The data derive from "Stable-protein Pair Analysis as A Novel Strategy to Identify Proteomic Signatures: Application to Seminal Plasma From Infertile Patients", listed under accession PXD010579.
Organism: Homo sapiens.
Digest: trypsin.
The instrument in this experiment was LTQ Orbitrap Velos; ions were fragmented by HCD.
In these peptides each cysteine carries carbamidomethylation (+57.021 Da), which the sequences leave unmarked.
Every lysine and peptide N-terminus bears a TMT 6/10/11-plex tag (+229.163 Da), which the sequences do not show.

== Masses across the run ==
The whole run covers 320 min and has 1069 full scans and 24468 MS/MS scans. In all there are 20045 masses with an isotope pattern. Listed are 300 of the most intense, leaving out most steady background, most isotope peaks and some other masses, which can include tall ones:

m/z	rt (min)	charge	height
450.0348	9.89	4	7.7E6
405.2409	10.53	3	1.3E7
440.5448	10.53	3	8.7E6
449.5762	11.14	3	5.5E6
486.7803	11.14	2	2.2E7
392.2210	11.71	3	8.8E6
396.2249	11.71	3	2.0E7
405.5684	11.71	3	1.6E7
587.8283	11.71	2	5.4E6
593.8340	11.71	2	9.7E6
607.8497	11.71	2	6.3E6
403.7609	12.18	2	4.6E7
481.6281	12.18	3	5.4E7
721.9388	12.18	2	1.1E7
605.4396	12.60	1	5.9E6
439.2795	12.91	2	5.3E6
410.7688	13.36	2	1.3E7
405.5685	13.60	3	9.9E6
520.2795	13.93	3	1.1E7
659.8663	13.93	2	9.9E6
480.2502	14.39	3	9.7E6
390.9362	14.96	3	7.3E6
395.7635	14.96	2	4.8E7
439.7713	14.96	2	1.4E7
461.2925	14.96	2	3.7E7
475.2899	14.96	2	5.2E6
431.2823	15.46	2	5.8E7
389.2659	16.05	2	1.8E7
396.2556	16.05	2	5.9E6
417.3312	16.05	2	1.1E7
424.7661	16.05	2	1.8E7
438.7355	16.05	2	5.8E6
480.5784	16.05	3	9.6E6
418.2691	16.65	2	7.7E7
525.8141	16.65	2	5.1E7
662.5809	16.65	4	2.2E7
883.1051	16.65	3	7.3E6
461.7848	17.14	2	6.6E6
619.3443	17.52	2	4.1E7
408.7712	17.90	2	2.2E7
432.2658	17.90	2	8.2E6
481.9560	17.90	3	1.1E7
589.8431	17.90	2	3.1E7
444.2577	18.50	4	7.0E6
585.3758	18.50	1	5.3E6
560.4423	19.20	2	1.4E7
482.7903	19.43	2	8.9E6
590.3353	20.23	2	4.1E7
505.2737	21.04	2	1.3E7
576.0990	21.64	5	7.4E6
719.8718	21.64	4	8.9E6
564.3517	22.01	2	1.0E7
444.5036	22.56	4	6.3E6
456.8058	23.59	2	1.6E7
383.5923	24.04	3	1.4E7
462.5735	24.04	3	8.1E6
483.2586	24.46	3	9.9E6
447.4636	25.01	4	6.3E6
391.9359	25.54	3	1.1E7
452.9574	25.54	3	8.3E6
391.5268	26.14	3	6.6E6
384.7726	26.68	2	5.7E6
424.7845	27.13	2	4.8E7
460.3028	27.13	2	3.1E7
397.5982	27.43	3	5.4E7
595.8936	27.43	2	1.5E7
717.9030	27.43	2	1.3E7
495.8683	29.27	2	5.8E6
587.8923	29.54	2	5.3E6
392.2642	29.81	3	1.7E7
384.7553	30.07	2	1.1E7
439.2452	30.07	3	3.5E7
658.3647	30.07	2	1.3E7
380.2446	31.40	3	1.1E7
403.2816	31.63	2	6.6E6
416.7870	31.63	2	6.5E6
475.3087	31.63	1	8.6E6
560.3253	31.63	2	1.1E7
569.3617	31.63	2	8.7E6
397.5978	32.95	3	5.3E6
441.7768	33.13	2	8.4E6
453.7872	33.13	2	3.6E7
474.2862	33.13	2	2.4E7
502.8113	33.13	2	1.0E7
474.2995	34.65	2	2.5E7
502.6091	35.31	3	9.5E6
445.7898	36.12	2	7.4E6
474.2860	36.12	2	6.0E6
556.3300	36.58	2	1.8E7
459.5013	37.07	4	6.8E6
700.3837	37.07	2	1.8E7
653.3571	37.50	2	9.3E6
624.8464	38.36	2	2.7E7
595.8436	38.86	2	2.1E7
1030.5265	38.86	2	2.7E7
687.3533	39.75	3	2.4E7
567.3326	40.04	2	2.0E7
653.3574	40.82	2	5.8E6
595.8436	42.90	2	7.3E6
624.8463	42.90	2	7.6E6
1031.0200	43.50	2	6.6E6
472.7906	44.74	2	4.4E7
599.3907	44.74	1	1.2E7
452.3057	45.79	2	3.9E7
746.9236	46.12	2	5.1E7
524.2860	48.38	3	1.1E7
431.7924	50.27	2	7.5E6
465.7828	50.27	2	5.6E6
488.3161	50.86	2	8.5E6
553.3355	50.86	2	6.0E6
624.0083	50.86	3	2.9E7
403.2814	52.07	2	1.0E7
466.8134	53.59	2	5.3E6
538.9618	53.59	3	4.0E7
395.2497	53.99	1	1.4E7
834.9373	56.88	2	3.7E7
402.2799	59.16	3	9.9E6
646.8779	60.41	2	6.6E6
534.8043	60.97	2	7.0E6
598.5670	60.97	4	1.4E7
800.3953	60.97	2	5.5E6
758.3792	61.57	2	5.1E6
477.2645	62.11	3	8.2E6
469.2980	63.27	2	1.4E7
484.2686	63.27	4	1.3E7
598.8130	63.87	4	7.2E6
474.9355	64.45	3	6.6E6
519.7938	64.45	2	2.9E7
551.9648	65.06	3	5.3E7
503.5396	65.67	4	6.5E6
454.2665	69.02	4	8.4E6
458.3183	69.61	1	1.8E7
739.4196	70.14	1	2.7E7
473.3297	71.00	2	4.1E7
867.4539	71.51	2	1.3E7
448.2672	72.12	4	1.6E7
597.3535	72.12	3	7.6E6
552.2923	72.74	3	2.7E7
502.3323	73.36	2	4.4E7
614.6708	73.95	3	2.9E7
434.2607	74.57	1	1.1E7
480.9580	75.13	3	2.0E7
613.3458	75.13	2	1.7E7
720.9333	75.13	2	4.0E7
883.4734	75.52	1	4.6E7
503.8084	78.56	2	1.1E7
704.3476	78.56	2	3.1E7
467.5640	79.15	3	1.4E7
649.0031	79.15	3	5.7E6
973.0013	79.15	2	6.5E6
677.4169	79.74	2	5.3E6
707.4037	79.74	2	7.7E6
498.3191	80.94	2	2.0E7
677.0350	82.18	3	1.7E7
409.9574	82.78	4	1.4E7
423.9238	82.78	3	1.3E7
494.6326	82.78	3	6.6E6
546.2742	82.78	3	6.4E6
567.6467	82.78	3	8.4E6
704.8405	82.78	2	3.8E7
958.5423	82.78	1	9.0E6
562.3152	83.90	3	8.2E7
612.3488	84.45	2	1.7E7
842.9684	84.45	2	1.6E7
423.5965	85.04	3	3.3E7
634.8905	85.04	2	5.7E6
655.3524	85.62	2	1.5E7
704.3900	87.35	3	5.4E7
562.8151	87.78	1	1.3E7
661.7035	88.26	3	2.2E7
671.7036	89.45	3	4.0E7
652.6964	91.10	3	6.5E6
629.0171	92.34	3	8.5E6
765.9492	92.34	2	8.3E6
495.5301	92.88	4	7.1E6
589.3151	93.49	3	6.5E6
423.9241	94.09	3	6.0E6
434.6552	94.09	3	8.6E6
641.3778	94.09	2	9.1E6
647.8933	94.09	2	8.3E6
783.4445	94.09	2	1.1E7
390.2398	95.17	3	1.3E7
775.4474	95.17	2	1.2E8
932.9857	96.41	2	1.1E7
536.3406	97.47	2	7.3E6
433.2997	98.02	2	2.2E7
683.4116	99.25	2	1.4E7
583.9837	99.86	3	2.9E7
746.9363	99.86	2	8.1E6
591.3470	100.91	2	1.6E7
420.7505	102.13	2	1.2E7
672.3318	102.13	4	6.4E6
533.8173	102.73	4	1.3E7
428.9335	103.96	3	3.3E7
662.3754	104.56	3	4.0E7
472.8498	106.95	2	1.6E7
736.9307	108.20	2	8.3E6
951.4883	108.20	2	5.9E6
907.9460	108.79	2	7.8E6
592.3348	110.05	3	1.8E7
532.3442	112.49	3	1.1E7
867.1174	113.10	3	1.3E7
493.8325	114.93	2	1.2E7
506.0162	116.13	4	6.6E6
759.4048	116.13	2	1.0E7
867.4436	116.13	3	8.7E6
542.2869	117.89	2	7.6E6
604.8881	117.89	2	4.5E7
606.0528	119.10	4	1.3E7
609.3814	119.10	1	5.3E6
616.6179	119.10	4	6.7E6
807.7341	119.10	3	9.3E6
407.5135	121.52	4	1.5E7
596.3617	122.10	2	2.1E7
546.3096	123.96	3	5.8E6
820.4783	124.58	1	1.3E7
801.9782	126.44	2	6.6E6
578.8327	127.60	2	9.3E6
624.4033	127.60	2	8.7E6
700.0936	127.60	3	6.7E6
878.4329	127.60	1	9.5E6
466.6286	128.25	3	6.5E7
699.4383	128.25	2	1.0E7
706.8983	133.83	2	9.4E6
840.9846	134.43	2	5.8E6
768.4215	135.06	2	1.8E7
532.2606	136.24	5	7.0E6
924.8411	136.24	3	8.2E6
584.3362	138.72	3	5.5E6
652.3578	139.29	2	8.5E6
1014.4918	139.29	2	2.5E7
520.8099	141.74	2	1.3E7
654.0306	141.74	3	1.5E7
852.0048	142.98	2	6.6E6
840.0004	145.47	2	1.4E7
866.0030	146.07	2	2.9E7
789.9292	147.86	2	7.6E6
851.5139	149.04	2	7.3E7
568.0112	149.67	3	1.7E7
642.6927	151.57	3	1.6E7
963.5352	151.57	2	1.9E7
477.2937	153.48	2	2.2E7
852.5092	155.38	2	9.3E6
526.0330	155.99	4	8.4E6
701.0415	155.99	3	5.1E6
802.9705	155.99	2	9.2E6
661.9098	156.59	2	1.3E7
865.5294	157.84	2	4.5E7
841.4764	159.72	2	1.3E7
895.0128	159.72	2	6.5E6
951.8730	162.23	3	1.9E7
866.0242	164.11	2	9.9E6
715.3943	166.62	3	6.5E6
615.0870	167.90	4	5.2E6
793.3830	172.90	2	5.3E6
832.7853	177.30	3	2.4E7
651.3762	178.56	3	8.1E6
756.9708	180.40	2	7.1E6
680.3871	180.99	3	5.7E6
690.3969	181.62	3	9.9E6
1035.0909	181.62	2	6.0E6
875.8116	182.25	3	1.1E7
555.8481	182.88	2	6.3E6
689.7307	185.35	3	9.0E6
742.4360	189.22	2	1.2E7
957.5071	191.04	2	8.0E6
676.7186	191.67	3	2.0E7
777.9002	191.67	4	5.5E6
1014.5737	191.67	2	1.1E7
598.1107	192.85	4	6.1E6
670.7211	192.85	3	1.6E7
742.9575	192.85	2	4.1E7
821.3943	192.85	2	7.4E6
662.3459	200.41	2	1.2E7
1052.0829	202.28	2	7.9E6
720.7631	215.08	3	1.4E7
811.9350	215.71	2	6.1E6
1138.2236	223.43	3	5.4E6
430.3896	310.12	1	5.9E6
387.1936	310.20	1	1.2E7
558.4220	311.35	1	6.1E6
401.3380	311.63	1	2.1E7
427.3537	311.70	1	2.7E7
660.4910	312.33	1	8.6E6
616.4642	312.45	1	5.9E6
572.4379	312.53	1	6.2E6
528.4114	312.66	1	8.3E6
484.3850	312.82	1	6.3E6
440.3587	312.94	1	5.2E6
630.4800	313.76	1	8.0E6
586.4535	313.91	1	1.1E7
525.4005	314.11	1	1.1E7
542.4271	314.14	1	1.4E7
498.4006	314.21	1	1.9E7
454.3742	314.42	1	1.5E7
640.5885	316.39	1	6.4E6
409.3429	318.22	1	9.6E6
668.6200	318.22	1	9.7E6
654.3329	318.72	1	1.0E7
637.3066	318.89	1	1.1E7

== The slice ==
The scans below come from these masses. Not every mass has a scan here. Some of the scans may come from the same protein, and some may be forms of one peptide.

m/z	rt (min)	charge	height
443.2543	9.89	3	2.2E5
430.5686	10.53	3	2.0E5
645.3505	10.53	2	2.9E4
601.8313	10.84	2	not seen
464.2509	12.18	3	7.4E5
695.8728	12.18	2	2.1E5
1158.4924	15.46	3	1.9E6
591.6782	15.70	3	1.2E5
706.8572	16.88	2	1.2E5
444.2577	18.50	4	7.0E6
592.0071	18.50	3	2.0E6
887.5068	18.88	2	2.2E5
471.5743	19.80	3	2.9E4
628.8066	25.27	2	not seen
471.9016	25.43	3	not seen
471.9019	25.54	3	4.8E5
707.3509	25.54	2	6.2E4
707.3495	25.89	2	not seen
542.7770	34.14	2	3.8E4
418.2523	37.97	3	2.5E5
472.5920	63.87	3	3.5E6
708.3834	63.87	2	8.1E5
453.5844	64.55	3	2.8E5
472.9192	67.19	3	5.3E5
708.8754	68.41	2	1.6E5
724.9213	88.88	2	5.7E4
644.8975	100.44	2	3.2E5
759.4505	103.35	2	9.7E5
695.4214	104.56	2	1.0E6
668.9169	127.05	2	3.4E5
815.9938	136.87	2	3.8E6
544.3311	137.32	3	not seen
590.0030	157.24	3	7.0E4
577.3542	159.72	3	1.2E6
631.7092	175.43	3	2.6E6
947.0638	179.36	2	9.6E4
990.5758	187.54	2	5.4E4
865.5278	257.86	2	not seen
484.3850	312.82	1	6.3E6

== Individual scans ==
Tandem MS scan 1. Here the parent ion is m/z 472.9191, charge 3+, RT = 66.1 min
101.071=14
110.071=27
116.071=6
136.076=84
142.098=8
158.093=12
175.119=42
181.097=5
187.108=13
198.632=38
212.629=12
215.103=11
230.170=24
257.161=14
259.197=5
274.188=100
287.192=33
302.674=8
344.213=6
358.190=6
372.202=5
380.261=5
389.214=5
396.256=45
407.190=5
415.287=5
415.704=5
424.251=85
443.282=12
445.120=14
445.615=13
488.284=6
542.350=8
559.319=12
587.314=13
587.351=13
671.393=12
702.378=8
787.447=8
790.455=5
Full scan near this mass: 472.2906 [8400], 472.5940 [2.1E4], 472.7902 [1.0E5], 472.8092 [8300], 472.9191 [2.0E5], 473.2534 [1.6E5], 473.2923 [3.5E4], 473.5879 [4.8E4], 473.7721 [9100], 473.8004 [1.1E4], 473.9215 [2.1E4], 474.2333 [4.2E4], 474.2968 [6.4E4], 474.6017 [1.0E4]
Marked peaks:
- 101.07: immonium Q
- 110.07: immonium H
- 136.08: immonium Y
- 158.09: y1-NH3
- 175.12: y1
- 187.11: internal-N[Deamidated]V-CO
- 212.63: b2^2+
- 215.10: internal-N[Deamidated]V
- 230.17: intact tag
- 257.16: y2-NH3
- 259.20: a1
- 274.19: y2
- 287.19: b1
- 358.19: b4^2+
- 389.21: y3
- 396.26: a2
- 407.19: b5-NH3^2+
- 415.70: b5^2+
- 424.25: b2
- 488.28: y4
- 559.32: a3
- 587.31: b3
- 587.35: y5
- 702.38: y6
Assignment: GHYQN[Deamidated]VVDVR (99%)

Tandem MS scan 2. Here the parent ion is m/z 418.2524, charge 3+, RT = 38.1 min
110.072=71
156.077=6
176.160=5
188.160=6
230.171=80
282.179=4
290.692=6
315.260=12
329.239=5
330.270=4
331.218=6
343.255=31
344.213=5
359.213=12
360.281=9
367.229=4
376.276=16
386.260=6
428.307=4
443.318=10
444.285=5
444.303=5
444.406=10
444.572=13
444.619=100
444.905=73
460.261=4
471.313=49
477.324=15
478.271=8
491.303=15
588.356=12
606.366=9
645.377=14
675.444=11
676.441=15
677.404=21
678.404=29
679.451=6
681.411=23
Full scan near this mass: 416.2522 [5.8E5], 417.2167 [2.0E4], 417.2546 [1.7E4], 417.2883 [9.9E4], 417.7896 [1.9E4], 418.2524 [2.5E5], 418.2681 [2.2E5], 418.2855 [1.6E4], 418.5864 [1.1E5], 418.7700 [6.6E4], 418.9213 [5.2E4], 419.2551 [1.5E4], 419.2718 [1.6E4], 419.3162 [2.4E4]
Marked peaks:
- 110.07: immonium H
- 230.17: intact tag
- 315.26: a1
- 343.26: b1
- 443.32: a2
- 471.31: b2
- 491.30: y2
- 588.36: y3
- 645.38: y4
Assignment: LQHGPKD (99%)

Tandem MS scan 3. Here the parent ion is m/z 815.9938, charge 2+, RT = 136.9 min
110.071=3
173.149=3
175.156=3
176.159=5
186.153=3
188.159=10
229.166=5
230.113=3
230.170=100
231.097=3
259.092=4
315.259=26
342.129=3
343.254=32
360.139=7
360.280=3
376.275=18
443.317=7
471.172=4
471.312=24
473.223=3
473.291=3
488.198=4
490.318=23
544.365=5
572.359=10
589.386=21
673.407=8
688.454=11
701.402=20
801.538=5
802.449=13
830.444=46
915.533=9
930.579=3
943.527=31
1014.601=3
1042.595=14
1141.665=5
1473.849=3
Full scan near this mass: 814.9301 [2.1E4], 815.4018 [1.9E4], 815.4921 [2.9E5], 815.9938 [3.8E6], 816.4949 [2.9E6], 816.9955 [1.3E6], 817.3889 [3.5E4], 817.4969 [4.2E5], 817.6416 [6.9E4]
Marked peaks:
- 230.11: internal-QT
- 230.17: intact tag
- 231.10: internal-TE
- 259.09: internal-EE
- 315.26: a1
- 342.13: internal-TEE-H2O
- 343.25: b1
- 360.14: internal-TEE
- 376.28: y1
- 443.32: a2
- 471.31: b2
- 473.22: internal-TEEL
- 473.29: y2-NH3
- 488.20: internal-QTEE
- 490.32: y2
- 544.37: a3
- 572.36: b3
- 589.39: y3
- 673.41: a4
- 688.45: y4
- 701.40: b4
- 801.54: y5
- 802.45: a5
- 830.44: b5
- 915.53: a6
- 930.58: y6
- 943.53: b6
- 1014.60: a7
- 1042.60: b7
- 1141.67: b8
Assignment: LQTEELVVNK (99%)

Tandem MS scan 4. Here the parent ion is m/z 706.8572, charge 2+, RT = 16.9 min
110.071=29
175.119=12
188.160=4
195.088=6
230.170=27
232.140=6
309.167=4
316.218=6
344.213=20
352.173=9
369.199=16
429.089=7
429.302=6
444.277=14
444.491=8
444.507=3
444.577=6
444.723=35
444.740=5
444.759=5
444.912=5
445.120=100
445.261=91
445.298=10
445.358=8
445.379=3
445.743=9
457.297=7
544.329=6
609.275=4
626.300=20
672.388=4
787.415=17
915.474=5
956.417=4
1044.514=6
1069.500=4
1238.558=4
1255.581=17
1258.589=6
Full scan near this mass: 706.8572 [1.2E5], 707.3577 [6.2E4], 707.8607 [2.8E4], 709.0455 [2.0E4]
Marked peaks:
- 110.07: immonium H
- 175.12: y1
- 230.17: intact tag
- 232.14: y2
- 316.22: a1
- 344.21: b1
- 352.17: y3-NH3
- 369.20: y3
- 429.30: a2
- 457.30: b2
- 544.33: b3
- 609.28: y5-NH3
- 626.30: y5
- 672.39: b4
- 787.42: b5
- 915.47: b6
- 956.42: y8
- 1044.51: b7
- 1069.50: y9
Assignment: NLSQDQEHGR (99%)

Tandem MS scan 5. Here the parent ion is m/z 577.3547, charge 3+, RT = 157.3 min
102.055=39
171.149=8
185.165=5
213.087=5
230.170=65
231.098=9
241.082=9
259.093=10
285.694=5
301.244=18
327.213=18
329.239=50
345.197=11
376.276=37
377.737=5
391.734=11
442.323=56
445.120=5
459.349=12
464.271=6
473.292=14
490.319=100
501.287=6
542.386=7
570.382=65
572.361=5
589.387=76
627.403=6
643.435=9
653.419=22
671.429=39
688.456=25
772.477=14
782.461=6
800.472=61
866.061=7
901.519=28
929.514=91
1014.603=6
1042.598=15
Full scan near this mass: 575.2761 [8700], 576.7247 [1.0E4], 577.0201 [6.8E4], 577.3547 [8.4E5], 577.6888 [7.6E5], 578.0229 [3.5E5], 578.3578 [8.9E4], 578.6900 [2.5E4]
Compared with scan 3, the neutral mass is about 99.07 Da heavier. Recurring here: scan 3's y1, y2, y3 and y4. Shifted by that mass: scan 3's b1 to 442.32 (b2 here), b2 to 570.38 (b3 here), b3 to 671.43 (b4 here), b4 to 800.47 (b5 here), b5 to 929.51 (b6 here).
Marked peaks:
- 102.06: immonium E
- 213.09: internal-TE-H2O
- 230.17: intact tag
- 231.10: internal-TE
- 241.08: internal-EE-H2O
- 259.09: internal-EE
- 301.24: a1
- 329.24: b1
- 376.28: y1
- 442.32: b2
- 473.29: y2-NH3
- 490.32: y2
- 542.39: a3
- 570.38: b3
- 572.36: y3-NH3
- 589.39: y3
- 643.44: a4
- 653.42: b4-H2O
- 671.43: b4
- 688.46: y4
- 772.48: a5
- 782.46: b5-H2O
- 800.47: b5
- 901.52: a6
- 929.51: b6
- 1014.60: a7
- 1042.60: b7
Assignment: VLQTEELVVNK (99%)

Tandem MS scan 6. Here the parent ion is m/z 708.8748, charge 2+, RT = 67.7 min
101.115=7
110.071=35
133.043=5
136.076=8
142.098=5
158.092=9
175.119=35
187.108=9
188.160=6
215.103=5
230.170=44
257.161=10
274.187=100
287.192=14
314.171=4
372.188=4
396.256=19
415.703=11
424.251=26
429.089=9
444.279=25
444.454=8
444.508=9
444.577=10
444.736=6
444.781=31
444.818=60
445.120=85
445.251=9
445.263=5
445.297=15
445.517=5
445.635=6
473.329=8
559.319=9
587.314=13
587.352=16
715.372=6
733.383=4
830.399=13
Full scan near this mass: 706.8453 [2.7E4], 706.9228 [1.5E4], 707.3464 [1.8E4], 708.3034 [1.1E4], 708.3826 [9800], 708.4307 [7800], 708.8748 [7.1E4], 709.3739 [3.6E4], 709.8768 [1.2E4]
Same neutral mass as scan 1, at another charge, but 2 min later. The peaks in common include scan 1's b1, b2, b3, b5^2+, y1, y2 and y5.
Marked peaks:
- 110.07: immonium H
- 136.08: immonium Y
- 158.09: y1-NH3
- 175.12: y1
- 187.11: internal-N[Deamidated]V-CO
- 215.10: internal-N[Deamidated]V
- 230.17: intact tag
- 257.16: y2-NH3
- 274.19: y2
- 287.19: b1
- 314.17: internal-N[Deamidated]VV
- 372.19: y3-NH3
- 396.26: a2
- 415.70: b5^2+
- 424.25: b2
- 559.32: a3
- 587.31: b3
- 587.35: y5
- 715.37: b4
- 830.40: b5
Assignment: GHYQN[Deamidated]VVDVR (99%)

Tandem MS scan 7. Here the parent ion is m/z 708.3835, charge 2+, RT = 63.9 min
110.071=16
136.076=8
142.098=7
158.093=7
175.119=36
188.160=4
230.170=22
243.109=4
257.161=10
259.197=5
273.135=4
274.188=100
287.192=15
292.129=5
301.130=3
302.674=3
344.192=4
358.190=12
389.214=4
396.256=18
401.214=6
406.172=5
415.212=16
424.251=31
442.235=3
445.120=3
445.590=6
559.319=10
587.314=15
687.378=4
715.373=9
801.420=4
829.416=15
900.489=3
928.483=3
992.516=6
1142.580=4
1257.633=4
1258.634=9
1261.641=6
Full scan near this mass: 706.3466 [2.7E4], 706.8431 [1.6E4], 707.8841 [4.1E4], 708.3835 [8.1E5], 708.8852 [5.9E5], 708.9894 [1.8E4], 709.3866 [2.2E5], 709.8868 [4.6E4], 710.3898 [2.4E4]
Relative to scan 6, the neutral mass is about 0.98 Da lighter. Recurring here: scan 6's b1, b2, b3, b4, y1 and y2. Shifted by that mass, divided by the ion's charge: that scan's b5 to 829.42, b5^2+ to 415.21.
Marked peaks:
- 110.07: immonium H
- 136.08: immonium Y
- 158.09: y1-NH3
- 175.12: y1
- 230.17: intact tag
- 243.11: internal-QN
- 257.16: y2-NH3
- 259.20: a1
- 273.14: internal-HY-CO
- 274.19: y2
- 287.19: b1
- 292.13: internal-YQ
- 301.13: internal-HY
- 389.21: y3
- 396.26: a2
- 406.17: internal-YQN
- 415.21: b5^2+
- 424.25: b2
- 559.32: a3
- 587.31: b3
- 687.38: a4
- 715.37: b4
- 801.42: a5
- 829.42: b5
- 900.49: a6
- 928.48: b6
- 992.52: y8
- 1142.58: b8
Assignment: GHYQNVVDVR (99%)

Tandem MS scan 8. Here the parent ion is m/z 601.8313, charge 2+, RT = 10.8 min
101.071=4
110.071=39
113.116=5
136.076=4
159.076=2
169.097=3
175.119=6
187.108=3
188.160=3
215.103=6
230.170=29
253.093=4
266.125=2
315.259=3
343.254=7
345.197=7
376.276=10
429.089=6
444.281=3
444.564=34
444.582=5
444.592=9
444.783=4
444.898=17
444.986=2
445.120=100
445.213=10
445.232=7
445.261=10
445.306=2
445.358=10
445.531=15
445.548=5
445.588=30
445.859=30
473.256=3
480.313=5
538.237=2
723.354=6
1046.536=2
Marked peaks:
- 101.07: immonium Q
- 110.07: immonium H
- 175.12: y1
- 230.17: intact tag
- 315.26: a1
- 343.25: b1
- 480.31: b2
- 538.24: y4-NH3
- 723.35: y6
Assignment: LHPAHQDR (30%)

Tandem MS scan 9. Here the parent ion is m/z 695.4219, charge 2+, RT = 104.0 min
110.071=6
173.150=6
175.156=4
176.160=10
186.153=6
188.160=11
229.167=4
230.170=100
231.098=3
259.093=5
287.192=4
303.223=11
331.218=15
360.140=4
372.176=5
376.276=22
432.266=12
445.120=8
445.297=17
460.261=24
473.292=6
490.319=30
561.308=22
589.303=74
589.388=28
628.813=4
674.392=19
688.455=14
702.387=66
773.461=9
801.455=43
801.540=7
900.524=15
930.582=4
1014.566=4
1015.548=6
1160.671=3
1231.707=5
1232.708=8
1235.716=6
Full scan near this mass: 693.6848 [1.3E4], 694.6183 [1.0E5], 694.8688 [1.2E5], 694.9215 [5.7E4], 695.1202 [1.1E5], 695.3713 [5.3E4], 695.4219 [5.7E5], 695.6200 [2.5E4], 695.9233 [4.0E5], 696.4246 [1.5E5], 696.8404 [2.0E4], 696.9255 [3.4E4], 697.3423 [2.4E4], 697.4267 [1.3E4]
Compared with scan 3, the neutral mass is about 241.14 Da lighter. Recurring here: scan 3's y1, y2, y3, y4, y5 and y6. Moved by the same mass: that scan's b3 to 331.22 (b1 here), b4 to 460.26 (b2 here), b5 to 589.30 (b3 here), b6 to 702.39 (b4 here), b7 to 801.46 (b5 here).
Marked peaks:
- 230.17: intact tag
- 231.10: internal-EE-CO
- 259.09: internal-EE
- 303.22: a1
- 331.22: b1
- 372.18: internal-EEL
- 376.28: y1
- 432.27: a2
- 460.26: b2
- 473.29: y2-NH3
- 490.32: y2
- 561.31: a3
- 589.30: b3
- 589.39: y3
- 674.39: a4
- 688.46: y4
- 702.39: b4
- 773.46: a5
- 801.46: b5
- 801.54: y5
- 900.52: b6
- 930.58: y6
- 1014.57: b7
Assignment: TEELVVNK (99%)

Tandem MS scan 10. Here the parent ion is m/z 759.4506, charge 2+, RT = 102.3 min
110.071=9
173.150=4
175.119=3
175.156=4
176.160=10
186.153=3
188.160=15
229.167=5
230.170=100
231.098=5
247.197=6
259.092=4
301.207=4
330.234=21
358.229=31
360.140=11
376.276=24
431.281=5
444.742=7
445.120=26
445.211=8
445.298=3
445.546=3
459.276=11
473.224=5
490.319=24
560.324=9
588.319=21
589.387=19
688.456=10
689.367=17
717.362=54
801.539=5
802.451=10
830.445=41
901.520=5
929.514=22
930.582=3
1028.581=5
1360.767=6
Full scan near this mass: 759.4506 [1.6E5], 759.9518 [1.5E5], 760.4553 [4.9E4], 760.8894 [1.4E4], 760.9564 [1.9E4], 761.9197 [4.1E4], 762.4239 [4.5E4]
Relative to scan 3, the neutral mass is about 113.09 Da lighter. Recurring here: scan 3's y1, y2, y3, y4, y5 and y6. Shifted by that mass: scan 3's b2 to 358.23 (b1 here), b3 to 459.28 (b2 here), b4 to 588.32 (b3 here), b5 to 717.36 (b4 here), b6 to 830.45 (b5 here).
Marked peaks:
- 230.17: intact tag
- 231.10: internal-TE
- 259.09: internal-EE
- 330.23: a1
- 358.23: b1
- 360.14: internal-TEE
- 376.28: y1
- 431.28: a2
- 459.28: b2
- 473.22: internal-TEEL
- 490.32: y2
- 560.32: a3
- 588.32: b3
- 589.39: y3
- 688.46: y4
- 689.37: a4
- 717.36: b4
- 801.54: y5
- 802.45: a5
- 830.45: b5
- 901.52: a6
- 929.51: b6
- 930.58: y6
- 1028.58: b7
Assignment: QTEELVVNK (99%)

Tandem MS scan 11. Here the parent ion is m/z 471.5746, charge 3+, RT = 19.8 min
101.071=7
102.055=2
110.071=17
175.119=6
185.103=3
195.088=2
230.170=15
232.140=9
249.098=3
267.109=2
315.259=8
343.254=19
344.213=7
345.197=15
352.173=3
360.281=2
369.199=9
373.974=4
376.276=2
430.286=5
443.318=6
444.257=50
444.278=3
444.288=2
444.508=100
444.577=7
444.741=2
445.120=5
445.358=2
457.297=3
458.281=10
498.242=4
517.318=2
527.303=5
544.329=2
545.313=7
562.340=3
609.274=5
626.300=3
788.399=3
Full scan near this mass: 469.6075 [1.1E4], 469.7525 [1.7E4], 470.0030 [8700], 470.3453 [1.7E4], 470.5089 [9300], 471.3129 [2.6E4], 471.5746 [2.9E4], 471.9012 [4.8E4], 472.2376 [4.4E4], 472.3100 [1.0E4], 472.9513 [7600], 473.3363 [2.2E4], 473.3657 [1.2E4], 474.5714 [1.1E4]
Same neutral mass as scan 4, at another charge, but 3 min later. The peaks in common include that scan's b1, b2, b3, y1, y2, y3 and y5.
Marked peaks:
- 101.07: immonium Q
- 102.06: immonium E
- 110.07: immonium H
- 175.12: y1
- 185.10: y3^2+
- 230.17: intact tag
- 232.14: y2
- 344.21: b1
- 352.17: y3-NH3
- 369.20: y3
- 457.30: b2
- 498.24: y4
- 527.30: b3-NH3
- 544.33: b3
- 609.27: y5-NH3
- 626.30: y5
Assignment: NLSQDQEHGR (99%)

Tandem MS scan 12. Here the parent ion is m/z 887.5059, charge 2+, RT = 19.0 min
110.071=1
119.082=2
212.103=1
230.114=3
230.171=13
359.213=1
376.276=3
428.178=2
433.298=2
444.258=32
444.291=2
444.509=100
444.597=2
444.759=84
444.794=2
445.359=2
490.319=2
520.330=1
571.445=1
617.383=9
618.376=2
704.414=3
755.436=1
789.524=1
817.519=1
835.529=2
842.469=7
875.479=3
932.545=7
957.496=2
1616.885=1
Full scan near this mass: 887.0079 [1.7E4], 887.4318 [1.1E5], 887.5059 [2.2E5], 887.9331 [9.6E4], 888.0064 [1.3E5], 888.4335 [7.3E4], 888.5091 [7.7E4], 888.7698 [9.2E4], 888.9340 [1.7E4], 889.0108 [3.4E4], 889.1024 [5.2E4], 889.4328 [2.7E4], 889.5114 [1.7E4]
Marked peaks:
- 110.07: immonium H
- 230.17: intact tag
- 359.21: b1
- 376.28: y1
- 490.32: y2
- 618.38: y3
- 755.44: y4
- 789.52: a3
- 817.52: b3
- 842.47: y5
- 932.55: b4
- 957.50: y6
Assignment: ETKN[Deamidated]SHQNK (90%)

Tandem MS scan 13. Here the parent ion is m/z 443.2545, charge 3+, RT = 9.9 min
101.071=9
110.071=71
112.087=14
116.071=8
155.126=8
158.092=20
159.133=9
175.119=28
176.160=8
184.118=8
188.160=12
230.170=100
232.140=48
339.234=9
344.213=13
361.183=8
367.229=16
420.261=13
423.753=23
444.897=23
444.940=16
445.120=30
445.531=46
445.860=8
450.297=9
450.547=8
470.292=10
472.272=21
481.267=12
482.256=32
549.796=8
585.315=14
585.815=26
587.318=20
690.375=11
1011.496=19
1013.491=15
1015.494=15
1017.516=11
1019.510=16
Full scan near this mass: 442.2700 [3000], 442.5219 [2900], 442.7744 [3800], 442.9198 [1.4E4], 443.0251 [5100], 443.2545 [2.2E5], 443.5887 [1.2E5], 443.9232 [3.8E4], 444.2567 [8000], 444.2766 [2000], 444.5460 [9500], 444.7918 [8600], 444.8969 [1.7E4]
Marked peaks: no assignments
Assignment: no confident match

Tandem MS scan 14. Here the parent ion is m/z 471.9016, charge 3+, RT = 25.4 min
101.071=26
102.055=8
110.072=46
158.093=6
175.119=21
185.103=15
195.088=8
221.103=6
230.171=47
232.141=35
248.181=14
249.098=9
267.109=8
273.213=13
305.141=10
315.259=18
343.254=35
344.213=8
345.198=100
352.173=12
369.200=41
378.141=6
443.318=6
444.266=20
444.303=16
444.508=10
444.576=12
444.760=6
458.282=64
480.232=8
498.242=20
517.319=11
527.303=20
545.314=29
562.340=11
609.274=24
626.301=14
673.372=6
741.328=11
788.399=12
Compared with scan 11, the neutral mass is about 0.98 Da heavier. Recurring here: that scan's y1, y2, y3, y3^2+, y4 and y5. Shifted by that mass: scan 11's b1 to 345.20, b2 to 458.28, b3 to 545.31.
Marked peaks:
- 101.07: immonium Q
- 102.06: immonium E
- 110.07: immonium H
- 158.09: y1-NH3
- 175.12: y1
- 185.10: y3^2+
- 195.09: internal-HG
- 230.17: intact tag
- 232.14: y2
- 249.10: internal-EH-H2O
- 267.11: internal-EH
- 305.14: y5-NH3^2+
- 345.20: b1
- 352.17: y3-NH3
- 369.20: y3
- 458.28: b2
- 480.23: y4-H2O
- 498.24: y4
- 517.32: a3
- 527.30: b3-H2O
- 545.31: b3
- 609.27: y5-NH3
- 626.30: y5
- 673.37: b4
- 741.33: y6
- 788.40: b5
Assignment: N[Deamidated]LSQDQEHGR (99%)

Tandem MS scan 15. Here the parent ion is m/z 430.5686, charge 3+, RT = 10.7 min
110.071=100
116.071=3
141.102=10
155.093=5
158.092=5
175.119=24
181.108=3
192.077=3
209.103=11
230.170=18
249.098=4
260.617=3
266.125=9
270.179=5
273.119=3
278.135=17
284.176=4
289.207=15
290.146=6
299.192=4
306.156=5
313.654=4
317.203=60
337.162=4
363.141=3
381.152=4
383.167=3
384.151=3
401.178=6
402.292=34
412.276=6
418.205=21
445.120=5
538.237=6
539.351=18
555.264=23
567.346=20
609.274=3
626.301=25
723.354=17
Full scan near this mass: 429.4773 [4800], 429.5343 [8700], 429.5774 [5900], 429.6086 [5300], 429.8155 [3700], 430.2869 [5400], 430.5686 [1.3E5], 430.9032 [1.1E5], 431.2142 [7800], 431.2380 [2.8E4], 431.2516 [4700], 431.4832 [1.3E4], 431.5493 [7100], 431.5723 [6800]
Marked peaks:
- 110.07: immonium H
- 158.09: y1-NH3
- 175.12: y1
- 181.11: internal-AH-CO
- 209.10: internal-AH
- 230.17: intact tag
- 266.13: internal-HQ
- 273.12: y2-NH3
- 278.14: y4^2+
- 284.18: b3^2+
- 289.21: a1
- 290.15: y2
- 306.16: internal-HPA
- 313.65: y5^2+
- 317.20: b1
- 337.16: internal-AHQ
- 381.15: internal-HQD
- 401.18: y3-NH3
- 402.29: a2
- 412.28: b2-H2O
- 418.21: y3
- 538.24: y4-NH3
- 539.35: a3
- 555.26: y4
- 567.35: b3
- 609.27: y5-NH3
- 626.30: y5
- 723.35: y6
Assignment: SLHPAHQDR (99%)

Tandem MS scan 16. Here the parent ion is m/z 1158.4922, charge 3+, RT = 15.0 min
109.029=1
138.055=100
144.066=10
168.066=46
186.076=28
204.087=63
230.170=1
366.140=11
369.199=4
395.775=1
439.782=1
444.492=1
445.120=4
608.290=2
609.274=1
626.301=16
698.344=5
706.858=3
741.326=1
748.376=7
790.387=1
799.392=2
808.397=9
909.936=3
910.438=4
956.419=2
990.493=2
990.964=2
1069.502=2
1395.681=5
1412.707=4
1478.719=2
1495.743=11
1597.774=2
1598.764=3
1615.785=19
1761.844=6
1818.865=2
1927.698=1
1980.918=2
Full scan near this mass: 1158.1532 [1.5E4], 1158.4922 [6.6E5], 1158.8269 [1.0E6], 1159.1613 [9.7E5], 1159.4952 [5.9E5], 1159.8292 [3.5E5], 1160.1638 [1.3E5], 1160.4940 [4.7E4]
Marked peaks:
- 138.06: oxonium HexNAc fragment
- 144.07: oxonium HexNAc fragment
- 168.07: oxonium HexNAc-2H2O
- 186.08: oxonium HexNAc-H2O
- 204.09: oxonium HexNAc
- 230.17: intact tag
- 366.14: oxonium HexHexNAc
- 369.20: y3
- 608.29: y5-H2O
- 609.27: y5-NH3
- 626.30: y5
- 706.86: Y0^2+
- 741.33: y6
- 808.40: Y1^2+
- 909.94: Y2^2+
- 910.44: Y2^2+ isotope
- 956.42: y8
- 990.96: Y3^2+
- 1069.50: y9
- 1412.71: Y0
- 1615.79: Y1
- 1761.84: Y1+Fuc
- 1818.87: Y2
- 1980.92: Y3
Assignment: NLSQDQEHGR, glycosylated (about 2061 Da of glycan, composition uncertain) (90%)

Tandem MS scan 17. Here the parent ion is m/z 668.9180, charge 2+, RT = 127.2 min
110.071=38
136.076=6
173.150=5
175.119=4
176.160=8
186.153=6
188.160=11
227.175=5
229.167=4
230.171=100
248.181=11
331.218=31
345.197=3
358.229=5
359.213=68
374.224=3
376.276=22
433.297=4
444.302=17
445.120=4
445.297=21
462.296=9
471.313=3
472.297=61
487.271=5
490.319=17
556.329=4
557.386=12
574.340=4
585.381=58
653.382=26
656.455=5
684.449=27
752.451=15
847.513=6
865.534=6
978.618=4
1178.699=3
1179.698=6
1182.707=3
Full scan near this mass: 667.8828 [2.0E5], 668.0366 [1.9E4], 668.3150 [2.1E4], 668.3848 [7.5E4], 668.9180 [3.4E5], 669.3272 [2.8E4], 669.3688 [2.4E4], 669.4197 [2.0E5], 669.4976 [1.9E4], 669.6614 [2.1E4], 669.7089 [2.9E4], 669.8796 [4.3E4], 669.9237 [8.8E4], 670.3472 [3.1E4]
Marked peaks:
- 136.08: immonium Y
- 227.18: internal-LL
- 230.17: intact tag
- 331.22: a1
- 359.21: b1
- 376.28: y1
- 444.30: a2
- 472.30: b2
- 490.32: y2
- 557.39: a3
- 585.38: b3
- 653.38: y3
- 656.46: a4
- 684.45: b4
- 752.45: y4
- 847.51: b5
- 865.53: y5
- 978.62: y6
Assignment: ELLVYNK (99%)

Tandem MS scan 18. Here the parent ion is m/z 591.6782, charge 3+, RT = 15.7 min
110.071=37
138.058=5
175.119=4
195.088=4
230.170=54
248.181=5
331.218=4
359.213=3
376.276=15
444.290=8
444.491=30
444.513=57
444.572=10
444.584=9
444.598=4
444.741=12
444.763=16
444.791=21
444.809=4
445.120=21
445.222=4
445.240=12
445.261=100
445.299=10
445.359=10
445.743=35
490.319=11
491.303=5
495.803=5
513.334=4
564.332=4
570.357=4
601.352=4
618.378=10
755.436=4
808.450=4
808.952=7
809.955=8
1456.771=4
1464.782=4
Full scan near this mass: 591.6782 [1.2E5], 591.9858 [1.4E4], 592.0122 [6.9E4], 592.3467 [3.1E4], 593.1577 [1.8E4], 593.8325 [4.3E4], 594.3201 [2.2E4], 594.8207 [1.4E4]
Against scan 12, the neutral mass is about 0.98 Da lighter. The peaks in common include that scan's b1, y1, y2, y3 and y4.
Marked peaks:
- 110.07: immonium H
- 230.17: intact tag
- 331.22: a1
- 359.21: b1
- 376.28: y1
- 490.32: y2
- 601.35: y3-NH3
- 618.38: y3
- 755.44: y4
Assignment: ETKNSHQNK (99%)

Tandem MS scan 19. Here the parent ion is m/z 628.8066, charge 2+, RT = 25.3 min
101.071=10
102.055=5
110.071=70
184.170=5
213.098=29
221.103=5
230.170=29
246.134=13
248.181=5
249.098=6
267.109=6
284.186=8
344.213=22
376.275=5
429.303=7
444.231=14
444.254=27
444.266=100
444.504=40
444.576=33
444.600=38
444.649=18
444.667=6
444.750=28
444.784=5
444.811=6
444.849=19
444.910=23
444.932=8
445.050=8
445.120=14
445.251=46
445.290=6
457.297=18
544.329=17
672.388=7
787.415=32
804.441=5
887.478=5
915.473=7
Against scan 4, the neutral mass is about 156.10 Da lighter. Recurring here: that scan's b1, b2, b3, b4, b5 and b6. Moved by the same mass: that scan's y3 to 213.10 (y2 here).
Marked peaks:
- 101.07: immonium Q
- 102.06: immonium E
- 110.07: immonium H
- 213.10: y2
- 230.17: intact tag
- 344.21: b1
- 429.30: a2
- 457.30: b2
- 544.33: b3
- 672.39: b4
- 787.42: b5
- 887.48: a6
- 915.47: b6
Assignment: NLSQDQEHG (99%)

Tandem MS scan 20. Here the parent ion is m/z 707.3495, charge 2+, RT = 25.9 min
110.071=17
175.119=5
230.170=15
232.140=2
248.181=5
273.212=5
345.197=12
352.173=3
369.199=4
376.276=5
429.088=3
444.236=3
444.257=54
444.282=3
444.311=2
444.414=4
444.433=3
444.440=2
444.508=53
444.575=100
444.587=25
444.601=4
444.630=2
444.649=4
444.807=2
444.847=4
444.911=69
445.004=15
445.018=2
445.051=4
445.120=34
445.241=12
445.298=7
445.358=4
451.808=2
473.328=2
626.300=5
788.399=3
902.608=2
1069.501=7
The same neutral mass as scan 14, in a different charge state and at about the same time. The peaks in common include that scan's b1, b5, y1, y2, y3 and y5.
Marked peaks:
- 110.07: immonium H
- 175.12: y1
- 230.17: intact tag
- 232.14: y2
- 345.20: b1
- 352.17: y3-NH3
- 369.20: y3
- 626.30: y5
- 788.40: b5
- 1069.50: y9
Assignment: N[Deamidated]LSQDQEHGR (75%)

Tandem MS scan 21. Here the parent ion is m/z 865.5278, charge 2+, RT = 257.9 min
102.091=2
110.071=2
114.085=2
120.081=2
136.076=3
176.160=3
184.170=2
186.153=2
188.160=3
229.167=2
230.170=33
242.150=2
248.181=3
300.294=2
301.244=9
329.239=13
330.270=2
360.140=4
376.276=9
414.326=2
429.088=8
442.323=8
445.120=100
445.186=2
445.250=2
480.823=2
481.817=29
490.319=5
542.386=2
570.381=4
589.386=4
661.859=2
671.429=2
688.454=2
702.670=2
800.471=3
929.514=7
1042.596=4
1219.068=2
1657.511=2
Same neutral mass as scan 5, in a different charge state, but 101 min later. Shared peaks include scan 5's b4, b5, b6, b7, y1, y2, y3 and y4.
Marked peaks:
- 230.17: intact tag
- 301.24: a1
- 329.24: b1
- 360.14: internal-TEE
- 376.28: y1
- 414.33: a2
- 442.32: b2
- 490.32: y2
- 542.39: a3
- 570.38: b3
- 589.39: y3
- 671.43: b4
- 688.45: y4
- 800.47: b5
- 929.51: b6
- 1042.60: b7
Assignment: VLQTEELVVNK (99%)

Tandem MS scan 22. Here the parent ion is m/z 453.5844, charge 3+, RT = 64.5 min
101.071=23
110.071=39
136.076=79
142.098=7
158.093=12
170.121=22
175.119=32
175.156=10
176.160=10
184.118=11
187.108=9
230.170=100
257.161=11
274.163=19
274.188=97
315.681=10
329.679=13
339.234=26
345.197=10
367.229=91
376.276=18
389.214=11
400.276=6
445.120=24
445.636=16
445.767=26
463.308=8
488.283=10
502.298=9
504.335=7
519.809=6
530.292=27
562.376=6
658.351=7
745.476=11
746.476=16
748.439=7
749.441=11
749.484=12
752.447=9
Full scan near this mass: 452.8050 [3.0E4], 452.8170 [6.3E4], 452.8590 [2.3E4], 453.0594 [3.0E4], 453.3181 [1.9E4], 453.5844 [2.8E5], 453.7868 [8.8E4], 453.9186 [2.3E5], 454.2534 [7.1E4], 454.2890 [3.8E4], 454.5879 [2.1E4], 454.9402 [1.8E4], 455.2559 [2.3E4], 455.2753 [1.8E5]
Compared with scan 7, the neutral mass is about 57.02 Da lighter. The peaks in common include scan 7's y1, y2 and y3. Moved by the same mass: that scan's b2 to 367.23 (b1 here), b3 to 530.29 (b2 here), b4 to 658.35 (b3 here).
Marked peaks:
- 101.07: immonium Q
- 110.07: immonium H
- 136.08: immonium Y
- 158.09: y1-NH3
- 175.12: y1
- 184.12: b1^2+
- 230.17: intact tag
- 257.16: y2-NH3
- 274.19: y2
- 329.68: b3^2+
- 339.23: a1
- 367.23: b1
- 389.21: y3
- 488.28: y4
- 502.30: a2
- 530.29: b2
- 658.35: b3
Assignment: HYQNVVDVR (99%)

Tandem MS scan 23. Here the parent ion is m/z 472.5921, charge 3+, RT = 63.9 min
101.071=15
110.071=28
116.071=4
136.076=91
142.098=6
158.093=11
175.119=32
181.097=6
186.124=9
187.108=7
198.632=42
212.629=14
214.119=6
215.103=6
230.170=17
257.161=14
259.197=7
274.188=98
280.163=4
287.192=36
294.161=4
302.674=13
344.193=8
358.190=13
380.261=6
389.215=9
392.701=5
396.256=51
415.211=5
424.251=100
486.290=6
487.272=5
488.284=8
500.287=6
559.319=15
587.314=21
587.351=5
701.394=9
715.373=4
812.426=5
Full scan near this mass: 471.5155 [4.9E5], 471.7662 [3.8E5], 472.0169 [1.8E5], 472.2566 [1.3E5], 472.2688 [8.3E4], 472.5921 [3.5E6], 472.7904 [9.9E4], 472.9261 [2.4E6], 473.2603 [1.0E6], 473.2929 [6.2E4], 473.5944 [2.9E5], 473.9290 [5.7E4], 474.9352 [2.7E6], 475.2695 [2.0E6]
Same neutral mass as scan 7, in a different charge state and at about the same time. The peaks in common include scan 7's b1, b2, b3, b4, b5^2+, y1, y2 and y3.
Marked peaks:
- 101.07: immonium Q
- 110.07: immonium H
- 136.08: immonium Y
- 158.09: y1-NH3
- 175.12: y1
- 186.12: internal-NV-CO
- 187.11: internal-VD-CO
- 212.63: b2^2+
- 214.12: internal-NV
- 215.10: internal-VD
- 230.17: intact tag
- 257.16: y2-NH3
- 259.20: a1
- 274.19: y2
- 287.19: b1
- 294.16: b3^2+
- 358.19: b4^2+
- 389.22: y3
- 396.26: a2
- 415.21: b5^2+
- 424.25: b2
- 488.28: y4
- 559.32: a3
- 587.31: b3
- 587.35: y5
- 701.39: y6
- 715.37: b4
- 812.43: y7-NH3
Assignment: GHYQNVVDVR (99%)

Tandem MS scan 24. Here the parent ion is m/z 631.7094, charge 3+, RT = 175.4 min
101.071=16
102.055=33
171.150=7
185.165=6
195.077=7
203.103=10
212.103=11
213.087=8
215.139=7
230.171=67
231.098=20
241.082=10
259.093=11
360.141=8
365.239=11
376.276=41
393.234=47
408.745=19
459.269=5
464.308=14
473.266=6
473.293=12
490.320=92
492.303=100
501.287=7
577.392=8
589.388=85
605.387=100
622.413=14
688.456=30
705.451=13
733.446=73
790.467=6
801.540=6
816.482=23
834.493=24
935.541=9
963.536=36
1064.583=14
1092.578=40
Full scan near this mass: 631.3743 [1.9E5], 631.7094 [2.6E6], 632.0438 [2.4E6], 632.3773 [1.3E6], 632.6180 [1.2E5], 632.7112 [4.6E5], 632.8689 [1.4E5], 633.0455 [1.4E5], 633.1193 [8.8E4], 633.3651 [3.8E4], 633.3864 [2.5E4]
Compared with scan 5, the neutral mass is about 163.06 Da heavier. Recurring here: scan 5's y1, y2, y3 and y4. Moved by the same mass: that scan's b1 to 492.30 (b2 here), b2 to 605.39 (b3 here), b3 to 733.45 (b4 here), b4 to 834.49 (b5 here), b5 to 963.54 (b6 here).
Marked peaks:
- 101.07: immonium Q
- 102.06: immonium E
- 203.10: internal-TE-CO
- 213.09: internal-TE-H2O
- 230.17: intact tag
- 231.10: internal-TE
- 241.08: internal-EE-H2O
- 259.09: internal-EE
- 360.14: internal-TEE
- 365.24: a1
- 376.28: y1
- 393.23: b1
- 464.31: a2
- 473.29: y2-NH3
- 490.32: y2
- 492.30: b2
- 577.39: a3
- 589.39: y3
- 605.39: b3
- 688.46: y4
- 705.45: a4
- 733.45: b4
- 801.54: y5
- 816.48: b5-H2O
- 834.49: b5
- 935.54: a6
- 963.54: b6
- 1064.58: a7
- 1092.58: b7
Assignment: YVLQTEELVVNK (99%)

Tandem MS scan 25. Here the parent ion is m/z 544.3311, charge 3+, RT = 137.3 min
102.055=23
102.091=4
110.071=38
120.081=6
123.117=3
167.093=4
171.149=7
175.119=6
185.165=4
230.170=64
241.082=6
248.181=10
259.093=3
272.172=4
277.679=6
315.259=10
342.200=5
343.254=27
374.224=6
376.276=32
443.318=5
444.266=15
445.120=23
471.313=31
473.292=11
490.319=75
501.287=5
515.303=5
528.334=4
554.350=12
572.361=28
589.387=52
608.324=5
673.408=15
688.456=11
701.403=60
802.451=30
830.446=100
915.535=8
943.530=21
Same neutral mass as scan 3, at another charge and at about the same time. Recurring here: that scan's b3, b4, b5, b6, y1, y2, y3 and y4.
Marked peaks:
- 102.06: immonium E
- 230.17: intact tag
- 241.08: internal-EE-H2O
- 259.09: internal-EE
- 315.26: a1
- 342.20: internal-ELV
- 343.25: b1
- 376.28: y1
- 443.32: a2
- 471.31: b2
- 473.29: y2-NH3
- 490.32: y2
- 554.35: b3-H2O
- 572.36: b3
- 589.39: y3
- 673.41: a4
- 688.46: y4
- 701.40: b4
- 802.45: a5
- 830.45: b5
- 915.54: a6
- 943.53: b6
Assignment: LQTEELVVNK (99%)

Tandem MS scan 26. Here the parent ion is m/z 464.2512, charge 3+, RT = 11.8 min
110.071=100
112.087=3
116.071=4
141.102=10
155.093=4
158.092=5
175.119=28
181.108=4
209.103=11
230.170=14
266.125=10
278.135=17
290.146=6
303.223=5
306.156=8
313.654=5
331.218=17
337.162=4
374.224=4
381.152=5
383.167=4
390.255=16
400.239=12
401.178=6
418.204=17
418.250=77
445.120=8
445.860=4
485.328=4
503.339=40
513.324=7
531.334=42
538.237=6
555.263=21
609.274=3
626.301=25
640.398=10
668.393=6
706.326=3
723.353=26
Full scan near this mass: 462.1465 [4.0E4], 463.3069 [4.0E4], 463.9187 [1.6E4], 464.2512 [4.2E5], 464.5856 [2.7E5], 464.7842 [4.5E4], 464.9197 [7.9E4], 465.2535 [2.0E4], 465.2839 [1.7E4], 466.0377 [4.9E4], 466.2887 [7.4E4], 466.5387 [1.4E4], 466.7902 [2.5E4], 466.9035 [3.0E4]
Compared with scan 15, the neutral mass is about 101.05 Da heavier. Shared peaks include scan 15's y1, y2, y3, y4, y4^2+, y5, y5^2+ and y6. Moved by the same mass: that scan's b1 to 418.25 (b2 here), b3 to 668.39 (b4 here).
Marked peaks:
- 110.07: immonium H
- 112.09: immonium R-NH3
- 158.09: y1-NH3
- 175.12: y1
- 181.11: internal-AH-CO
- 209.10: internal-AH
- 230.17: intact tag
- 266.13: internal-HQ
- 278.14: y4^2+
- 290.15: y2
- 303.22: a1
- 306.16: internal-HPA
- 313.65: y5^2+
- 331.22: b1
- 337.16: internal-AHQ
- 374.22: b5-H2O^2+
- 381.15: internal-HQD
- 390.26: a2
- 400.24: b2-H2O
- 401.18: y3-NH3
- 418.20: y3
- 418.25: b2
- 503.34: a3
- 513.32: b3-H2O
- 531.33: b3
- 538.24: y4-NH3
- 555.26: y4
- 609.27: y5-NH3
- 626.30: y5
- 640.40: a4
- 668.39: b4
- 706.33: y6-NH3
- 723.35: y6
Assignment: TSLHPAHQDR (99%)

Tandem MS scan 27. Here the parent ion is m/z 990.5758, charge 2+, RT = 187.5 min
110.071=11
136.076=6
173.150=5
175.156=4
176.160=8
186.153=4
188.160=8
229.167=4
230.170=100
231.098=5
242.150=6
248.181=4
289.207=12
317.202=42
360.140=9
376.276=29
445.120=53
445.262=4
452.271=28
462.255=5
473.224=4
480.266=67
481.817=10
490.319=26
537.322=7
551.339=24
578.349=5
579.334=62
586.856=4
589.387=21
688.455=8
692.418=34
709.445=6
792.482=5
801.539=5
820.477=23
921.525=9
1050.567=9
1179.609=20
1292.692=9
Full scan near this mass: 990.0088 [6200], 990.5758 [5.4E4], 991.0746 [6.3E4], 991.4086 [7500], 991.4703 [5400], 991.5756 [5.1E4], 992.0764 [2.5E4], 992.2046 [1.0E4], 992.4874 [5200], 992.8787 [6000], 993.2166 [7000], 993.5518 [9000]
Relative to scan 24, this peptide measures about 87.03 Da heavier. Recurring here: that scan's y1, y2, y3, y4 and y5. Shifted by that mass: that scan's b1 to 480.27 (b2 here), b2 to 579.33 (b3 here), b3 to 692.42 (b4 here), b4 to 820.48 (b5 here), b5 to 921.53 (b6 here).
Marked peaks:
- 136.08: immonium Y
- 230.17: intact tag
- 231.10: internal-TE
- 242.15: internal-LQ
- 289.21: a1
- 317.20: b1
- 360.14: internal-TEE
- 376.28: y1
- 452.27: a2
- 462.26: b2-H2O
- 473.22: internal-TEEL
- 480.27: b2
- 490.32: y2
- 551.34: a3
- 579.33: b3
- 589.39: y3
- 688.46: y4
- 692.42: b4
- 792.48: a5
- 801.54: y5
- 820.48: b5
- 921.53: b6
- 1050.57: b7
- 1179.61: b8
- 1292.69: b9
Assignment: SYVLQTEELVVNK (99%)

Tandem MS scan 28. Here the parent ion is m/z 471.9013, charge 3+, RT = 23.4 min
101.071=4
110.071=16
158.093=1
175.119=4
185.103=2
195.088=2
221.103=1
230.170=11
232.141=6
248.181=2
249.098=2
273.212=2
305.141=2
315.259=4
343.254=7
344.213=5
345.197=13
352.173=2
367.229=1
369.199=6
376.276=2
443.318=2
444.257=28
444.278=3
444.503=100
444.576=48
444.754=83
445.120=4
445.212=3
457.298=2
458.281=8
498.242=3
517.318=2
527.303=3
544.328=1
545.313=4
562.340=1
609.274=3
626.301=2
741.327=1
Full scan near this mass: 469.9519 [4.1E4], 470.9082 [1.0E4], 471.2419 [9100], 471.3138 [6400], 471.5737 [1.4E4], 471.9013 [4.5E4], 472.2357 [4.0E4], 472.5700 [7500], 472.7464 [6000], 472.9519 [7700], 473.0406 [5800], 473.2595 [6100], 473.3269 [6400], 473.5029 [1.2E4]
The same precursor as scan 14, but 2 min earlier. Recurring here: that scan's b3, y1, y2, y3, y3^2+, y4, y5 and y6.
Marked peaks:
- 101.07: immonium Q
- 110.07: immonium H
- 158.09: y1-NH3
- 175.12: y1
- 185.10: y3^2+
- 230.17: intact tag
- 232.14: y2
- 305.14: y5-NH3^2+
- 345.20: b1
- 352.17: y3-NH3
- 369.20: y3
- 458.28: b2
- 498.24: y4
- 517.32: a3
- 527.30: b3-H2O
- 545.31: b3
- 609.27: y5-NH3
- 626.30: y5
- 741.33: y6
Assignment: N[Deamidated]LSQDQEHGR (95%)

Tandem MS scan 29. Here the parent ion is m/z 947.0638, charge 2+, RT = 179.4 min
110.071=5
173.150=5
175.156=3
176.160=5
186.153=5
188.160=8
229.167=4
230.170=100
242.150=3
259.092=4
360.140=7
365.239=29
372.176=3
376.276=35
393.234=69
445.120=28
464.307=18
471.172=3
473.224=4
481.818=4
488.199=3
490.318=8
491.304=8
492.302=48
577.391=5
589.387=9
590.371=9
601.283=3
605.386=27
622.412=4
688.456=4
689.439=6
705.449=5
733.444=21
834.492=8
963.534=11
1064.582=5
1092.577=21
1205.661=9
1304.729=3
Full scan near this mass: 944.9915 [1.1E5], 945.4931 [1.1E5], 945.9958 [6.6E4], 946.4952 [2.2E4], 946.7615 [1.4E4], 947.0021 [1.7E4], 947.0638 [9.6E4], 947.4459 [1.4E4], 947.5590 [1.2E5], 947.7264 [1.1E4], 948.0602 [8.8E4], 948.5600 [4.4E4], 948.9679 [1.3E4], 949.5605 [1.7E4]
Same neutral mass as scan 24, at another charge, but 4 min later. Recurring here: scan 24's b4, b5, b6, b7, y1, y2, y3 and y4.
Marked peaks:
- 230.17: intact tag
- 242.15: internal-LQ
- 259.09: internal-EE
- 360.14: internal-TEE
- 365.24: a1
- 372.18: internal-EEL
- 376.28: y1
- 393.23: b1
- 464.31: a2
- 473.22: internal-TEEL
- 488.20: internal-QTEE
- 490.32: y2
- 492.30: b2
- 577.39: a3
- 589.39: y3
- 605.39: b3
- 688.46: y4
- 705.45: a4
- 733.44: b4
- 834.49: b5
- 963.53: b6
- 1064.58: a7
- 1092.58: b7
- 1205.66: b8
- 1304.73: b9
Assignment: YVLQTEELVVNK (90%)

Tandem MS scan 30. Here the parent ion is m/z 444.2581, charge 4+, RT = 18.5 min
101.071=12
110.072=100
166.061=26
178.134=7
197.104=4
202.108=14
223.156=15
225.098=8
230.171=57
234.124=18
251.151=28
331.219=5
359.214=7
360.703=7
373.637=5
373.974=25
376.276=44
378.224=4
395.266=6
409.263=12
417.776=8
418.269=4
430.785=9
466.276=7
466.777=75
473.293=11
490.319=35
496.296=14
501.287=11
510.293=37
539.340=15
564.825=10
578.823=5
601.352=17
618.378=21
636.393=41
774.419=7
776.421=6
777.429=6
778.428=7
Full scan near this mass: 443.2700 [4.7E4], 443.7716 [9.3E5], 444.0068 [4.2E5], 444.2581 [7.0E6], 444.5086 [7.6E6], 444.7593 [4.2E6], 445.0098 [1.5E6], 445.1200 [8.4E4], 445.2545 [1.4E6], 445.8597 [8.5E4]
The same neutral mass as scan 12, at another charge and at about the same time. The peaks in common include scan 12's b1, y1, y2 and y3.
Marked peaks:
- 101.07: immonium Q
- 110.07: immonium H
- 197.10: internal-SH-CO
- 225.10: internal-SH
- 230.17: intact tag
- 331.22: a1
- 359.21: b1
- 376.28: y1
- 378.22: y4^2+
- 409.26: b3^2+
- 466.78: b4^2+
- 473.29: y2-NH3
- 490.32: y2
- 501.29: b5-H2O^2+
- 510.29: b5^2+
- 578.82: b6^2+
- 601.35: y3-NH3
- 618.38: y3
Assignment: ETKN[Deamidated]SHQNK (98%)

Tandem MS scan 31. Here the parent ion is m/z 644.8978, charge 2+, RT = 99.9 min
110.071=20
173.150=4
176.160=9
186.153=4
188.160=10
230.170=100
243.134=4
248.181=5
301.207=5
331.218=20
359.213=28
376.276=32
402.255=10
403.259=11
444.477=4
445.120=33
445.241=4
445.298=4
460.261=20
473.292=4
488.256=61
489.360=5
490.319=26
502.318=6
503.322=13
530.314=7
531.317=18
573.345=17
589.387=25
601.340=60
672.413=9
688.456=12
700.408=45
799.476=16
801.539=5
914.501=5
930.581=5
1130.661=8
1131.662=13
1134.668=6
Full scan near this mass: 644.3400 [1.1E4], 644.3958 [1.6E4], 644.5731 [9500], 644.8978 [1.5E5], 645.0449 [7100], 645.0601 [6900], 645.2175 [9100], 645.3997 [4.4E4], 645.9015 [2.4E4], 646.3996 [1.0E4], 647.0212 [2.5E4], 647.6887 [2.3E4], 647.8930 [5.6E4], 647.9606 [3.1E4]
Compared with scan 9, the neutral mass is about 101.05 Da lighter. The peaks in common include that scan's y1, y2, y3, y4, y5 and y6. Moved by the same mass: scan 9's b2 to 359.21 (b1 here), b3 to 488.26 (b2 here), b4 to 601.34 (b3 here), b5 to 700.41 (b4 here), b6 to 799.48 (b5 here).
Marked peaks:
- 230.17: intact tag
- 243.13: internal-EL
- 331.22: a1
- 359.21: b1
- 376.28: y1
- 460.26: a2
- 473.29: y2-NH3
- 488.26: b2
- 490.32: y2
- 573.35: a3
- 589.39: y3
- 601.34: b3
- 672.41: a4
- 688.46: y4
- 700.41: b4
- 799.48: b5
- 801.54: y5
- 930.58: y6
Assignment: EELVVNK (99%)

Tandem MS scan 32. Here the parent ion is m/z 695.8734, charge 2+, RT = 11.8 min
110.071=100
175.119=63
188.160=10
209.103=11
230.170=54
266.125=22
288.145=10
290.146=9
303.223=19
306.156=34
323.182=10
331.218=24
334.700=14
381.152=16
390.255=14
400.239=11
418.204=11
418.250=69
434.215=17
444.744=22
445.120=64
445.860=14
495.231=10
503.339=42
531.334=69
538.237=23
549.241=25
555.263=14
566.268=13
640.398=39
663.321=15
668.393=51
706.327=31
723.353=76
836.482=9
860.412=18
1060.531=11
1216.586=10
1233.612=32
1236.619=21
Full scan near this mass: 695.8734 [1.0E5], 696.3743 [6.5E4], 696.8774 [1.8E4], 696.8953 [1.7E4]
Same neutral mass as scan 26, in a different charge state and at about the same time. Shared peaks include that scan's b2, b3, b4, y1, y2, y3, y4 and y6.
Marked peaks:
- 110.07: immonium H
- 175.12: y1
- 209.10: internal-AH
- 230.17: intact tag
- 266.13: internal-HQ
- 290.15: y2
- 303.22: a1
- 306.16: internal-HPA
- 331.22: b1
- 381.15: internal-HQD
- 390.26: a2
- 400.24: b2-H2O
- 418.20: y3
- 418.25: b2
- 434.22: internal-PAHQ
- 503.34: a3
- 531.33: b3
- 538.24: y4-NH3
- 549.24: internal-PAHQD
- 555.26: y4
- 640.40: a4
- 668.39: b4
- 706.33: y6-NH3
- 723.35: y6
- 836.48: b6
- 860.41: y7
- 1060.53: y9
Assignment: TSLHPAHQDR (99%)

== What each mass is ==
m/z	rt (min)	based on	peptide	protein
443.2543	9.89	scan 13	unlabelled	-
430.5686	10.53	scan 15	SLHPAHQDR	SEMG2
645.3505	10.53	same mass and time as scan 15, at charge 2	SLHPAHQDR	SEMG2
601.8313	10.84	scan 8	LHPAHQDR (only a guess)	SEMG2, if the peptide is right
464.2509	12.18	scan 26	TSLHPAHQDR	SEMG2
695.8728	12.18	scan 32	TSLHPAHQDR	SEMG2
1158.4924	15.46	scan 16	NLSQDQEHGR, glycosylated (about 2061 Da of glycan, composition uncertain)	SEMG2
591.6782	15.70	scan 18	ETKNSHQNK	SEMG2 (or a close relative)
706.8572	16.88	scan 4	NLSQDQEHGR	SEMG2
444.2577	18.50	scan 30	ETKN[Deamidated]SHQNK	SEMG2 (or a close relative)
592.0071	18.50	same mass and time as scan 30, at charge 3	ETKN[Deamidated]SHQNK	SEMG2 (or a close relative)
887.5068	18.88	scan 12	ETKN[Deamidated]SHQNK	SEMG2 (or a close relative)
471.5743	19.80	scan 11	NLSQDQEHGR	SEMG2
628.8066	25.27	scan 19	NLSQDQEHG	SEMG2
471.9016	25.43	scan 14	N[Deamidated]LSQDQEHGR	SEMG2
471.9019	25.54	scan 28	N[Deamidated]LSQDQEHGR	SEMG2
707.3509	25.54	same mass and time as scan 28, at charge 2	N[Deamidated]LSQDQEHGR	SEMG2
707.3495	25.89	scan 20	N[Deamidated]LSQDQEHGR (uncertain)	SEMG2, if the peptide is right
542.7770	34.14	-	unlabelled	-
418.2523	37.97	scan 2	LQHGPKD	SEMG2
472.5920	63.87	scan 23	GHYQNVVDVR	SEMG2
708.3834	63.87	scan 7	GHYQNVVDVR	SEMG2
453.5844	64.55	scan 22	HYQNVVDVR	SEMG2
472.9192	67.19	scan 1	GHYQN[Deamidated]VVDVR	SEMG2
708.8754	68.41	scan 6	GHYQN[Deamidated]VVDVR	SEMG2
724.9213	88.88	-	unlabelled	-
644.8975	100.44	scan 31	EELVVNK	SEMG2
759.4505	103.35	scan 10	QTEELVVNK	SEMG2
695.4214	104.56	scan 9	TEELVVNK	SEMG2
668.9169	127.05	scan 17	ELLVYNK	SEMG2 (or a close relative)
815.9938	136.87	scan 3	LQTEELVVNK	SEMG2
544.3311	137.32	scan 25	LQTEELVVNK	SEMG2
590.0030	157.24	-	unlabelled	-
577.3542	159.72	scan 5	VLQTEELVVNK	SEMG2
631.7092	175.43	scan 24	YVLQTEELVVNK	SEMG2
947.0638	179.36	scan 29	YVLQTEELVVNK	SEMG2
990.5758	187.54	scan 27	SYVLQTEELVVNK	SEMG2
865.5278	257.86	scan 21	VLQTEELVVNK	SEMG2
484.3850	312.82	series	probably an ethoxylated polymer, one of a series with steps of C2H4O	-

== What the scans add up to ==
- Scans 1, 2, 3, 4, 5, 6, 7, 9, 10, 11, 12, 14, 15, 16, 17, 18, 19, 21, 22, 23, 24, 25, 26, 27, 28, 29, 30, 31 and 32: 16 peptides of Semenogelin-2 (SEMG2, Q02383). These scans cover residues 193-205, 209-227, 236-252, 259-265 and 272-281 of its 582 residues. 2 of the peptides could also come from a close relative. Scans 8 and 20 may belong here too.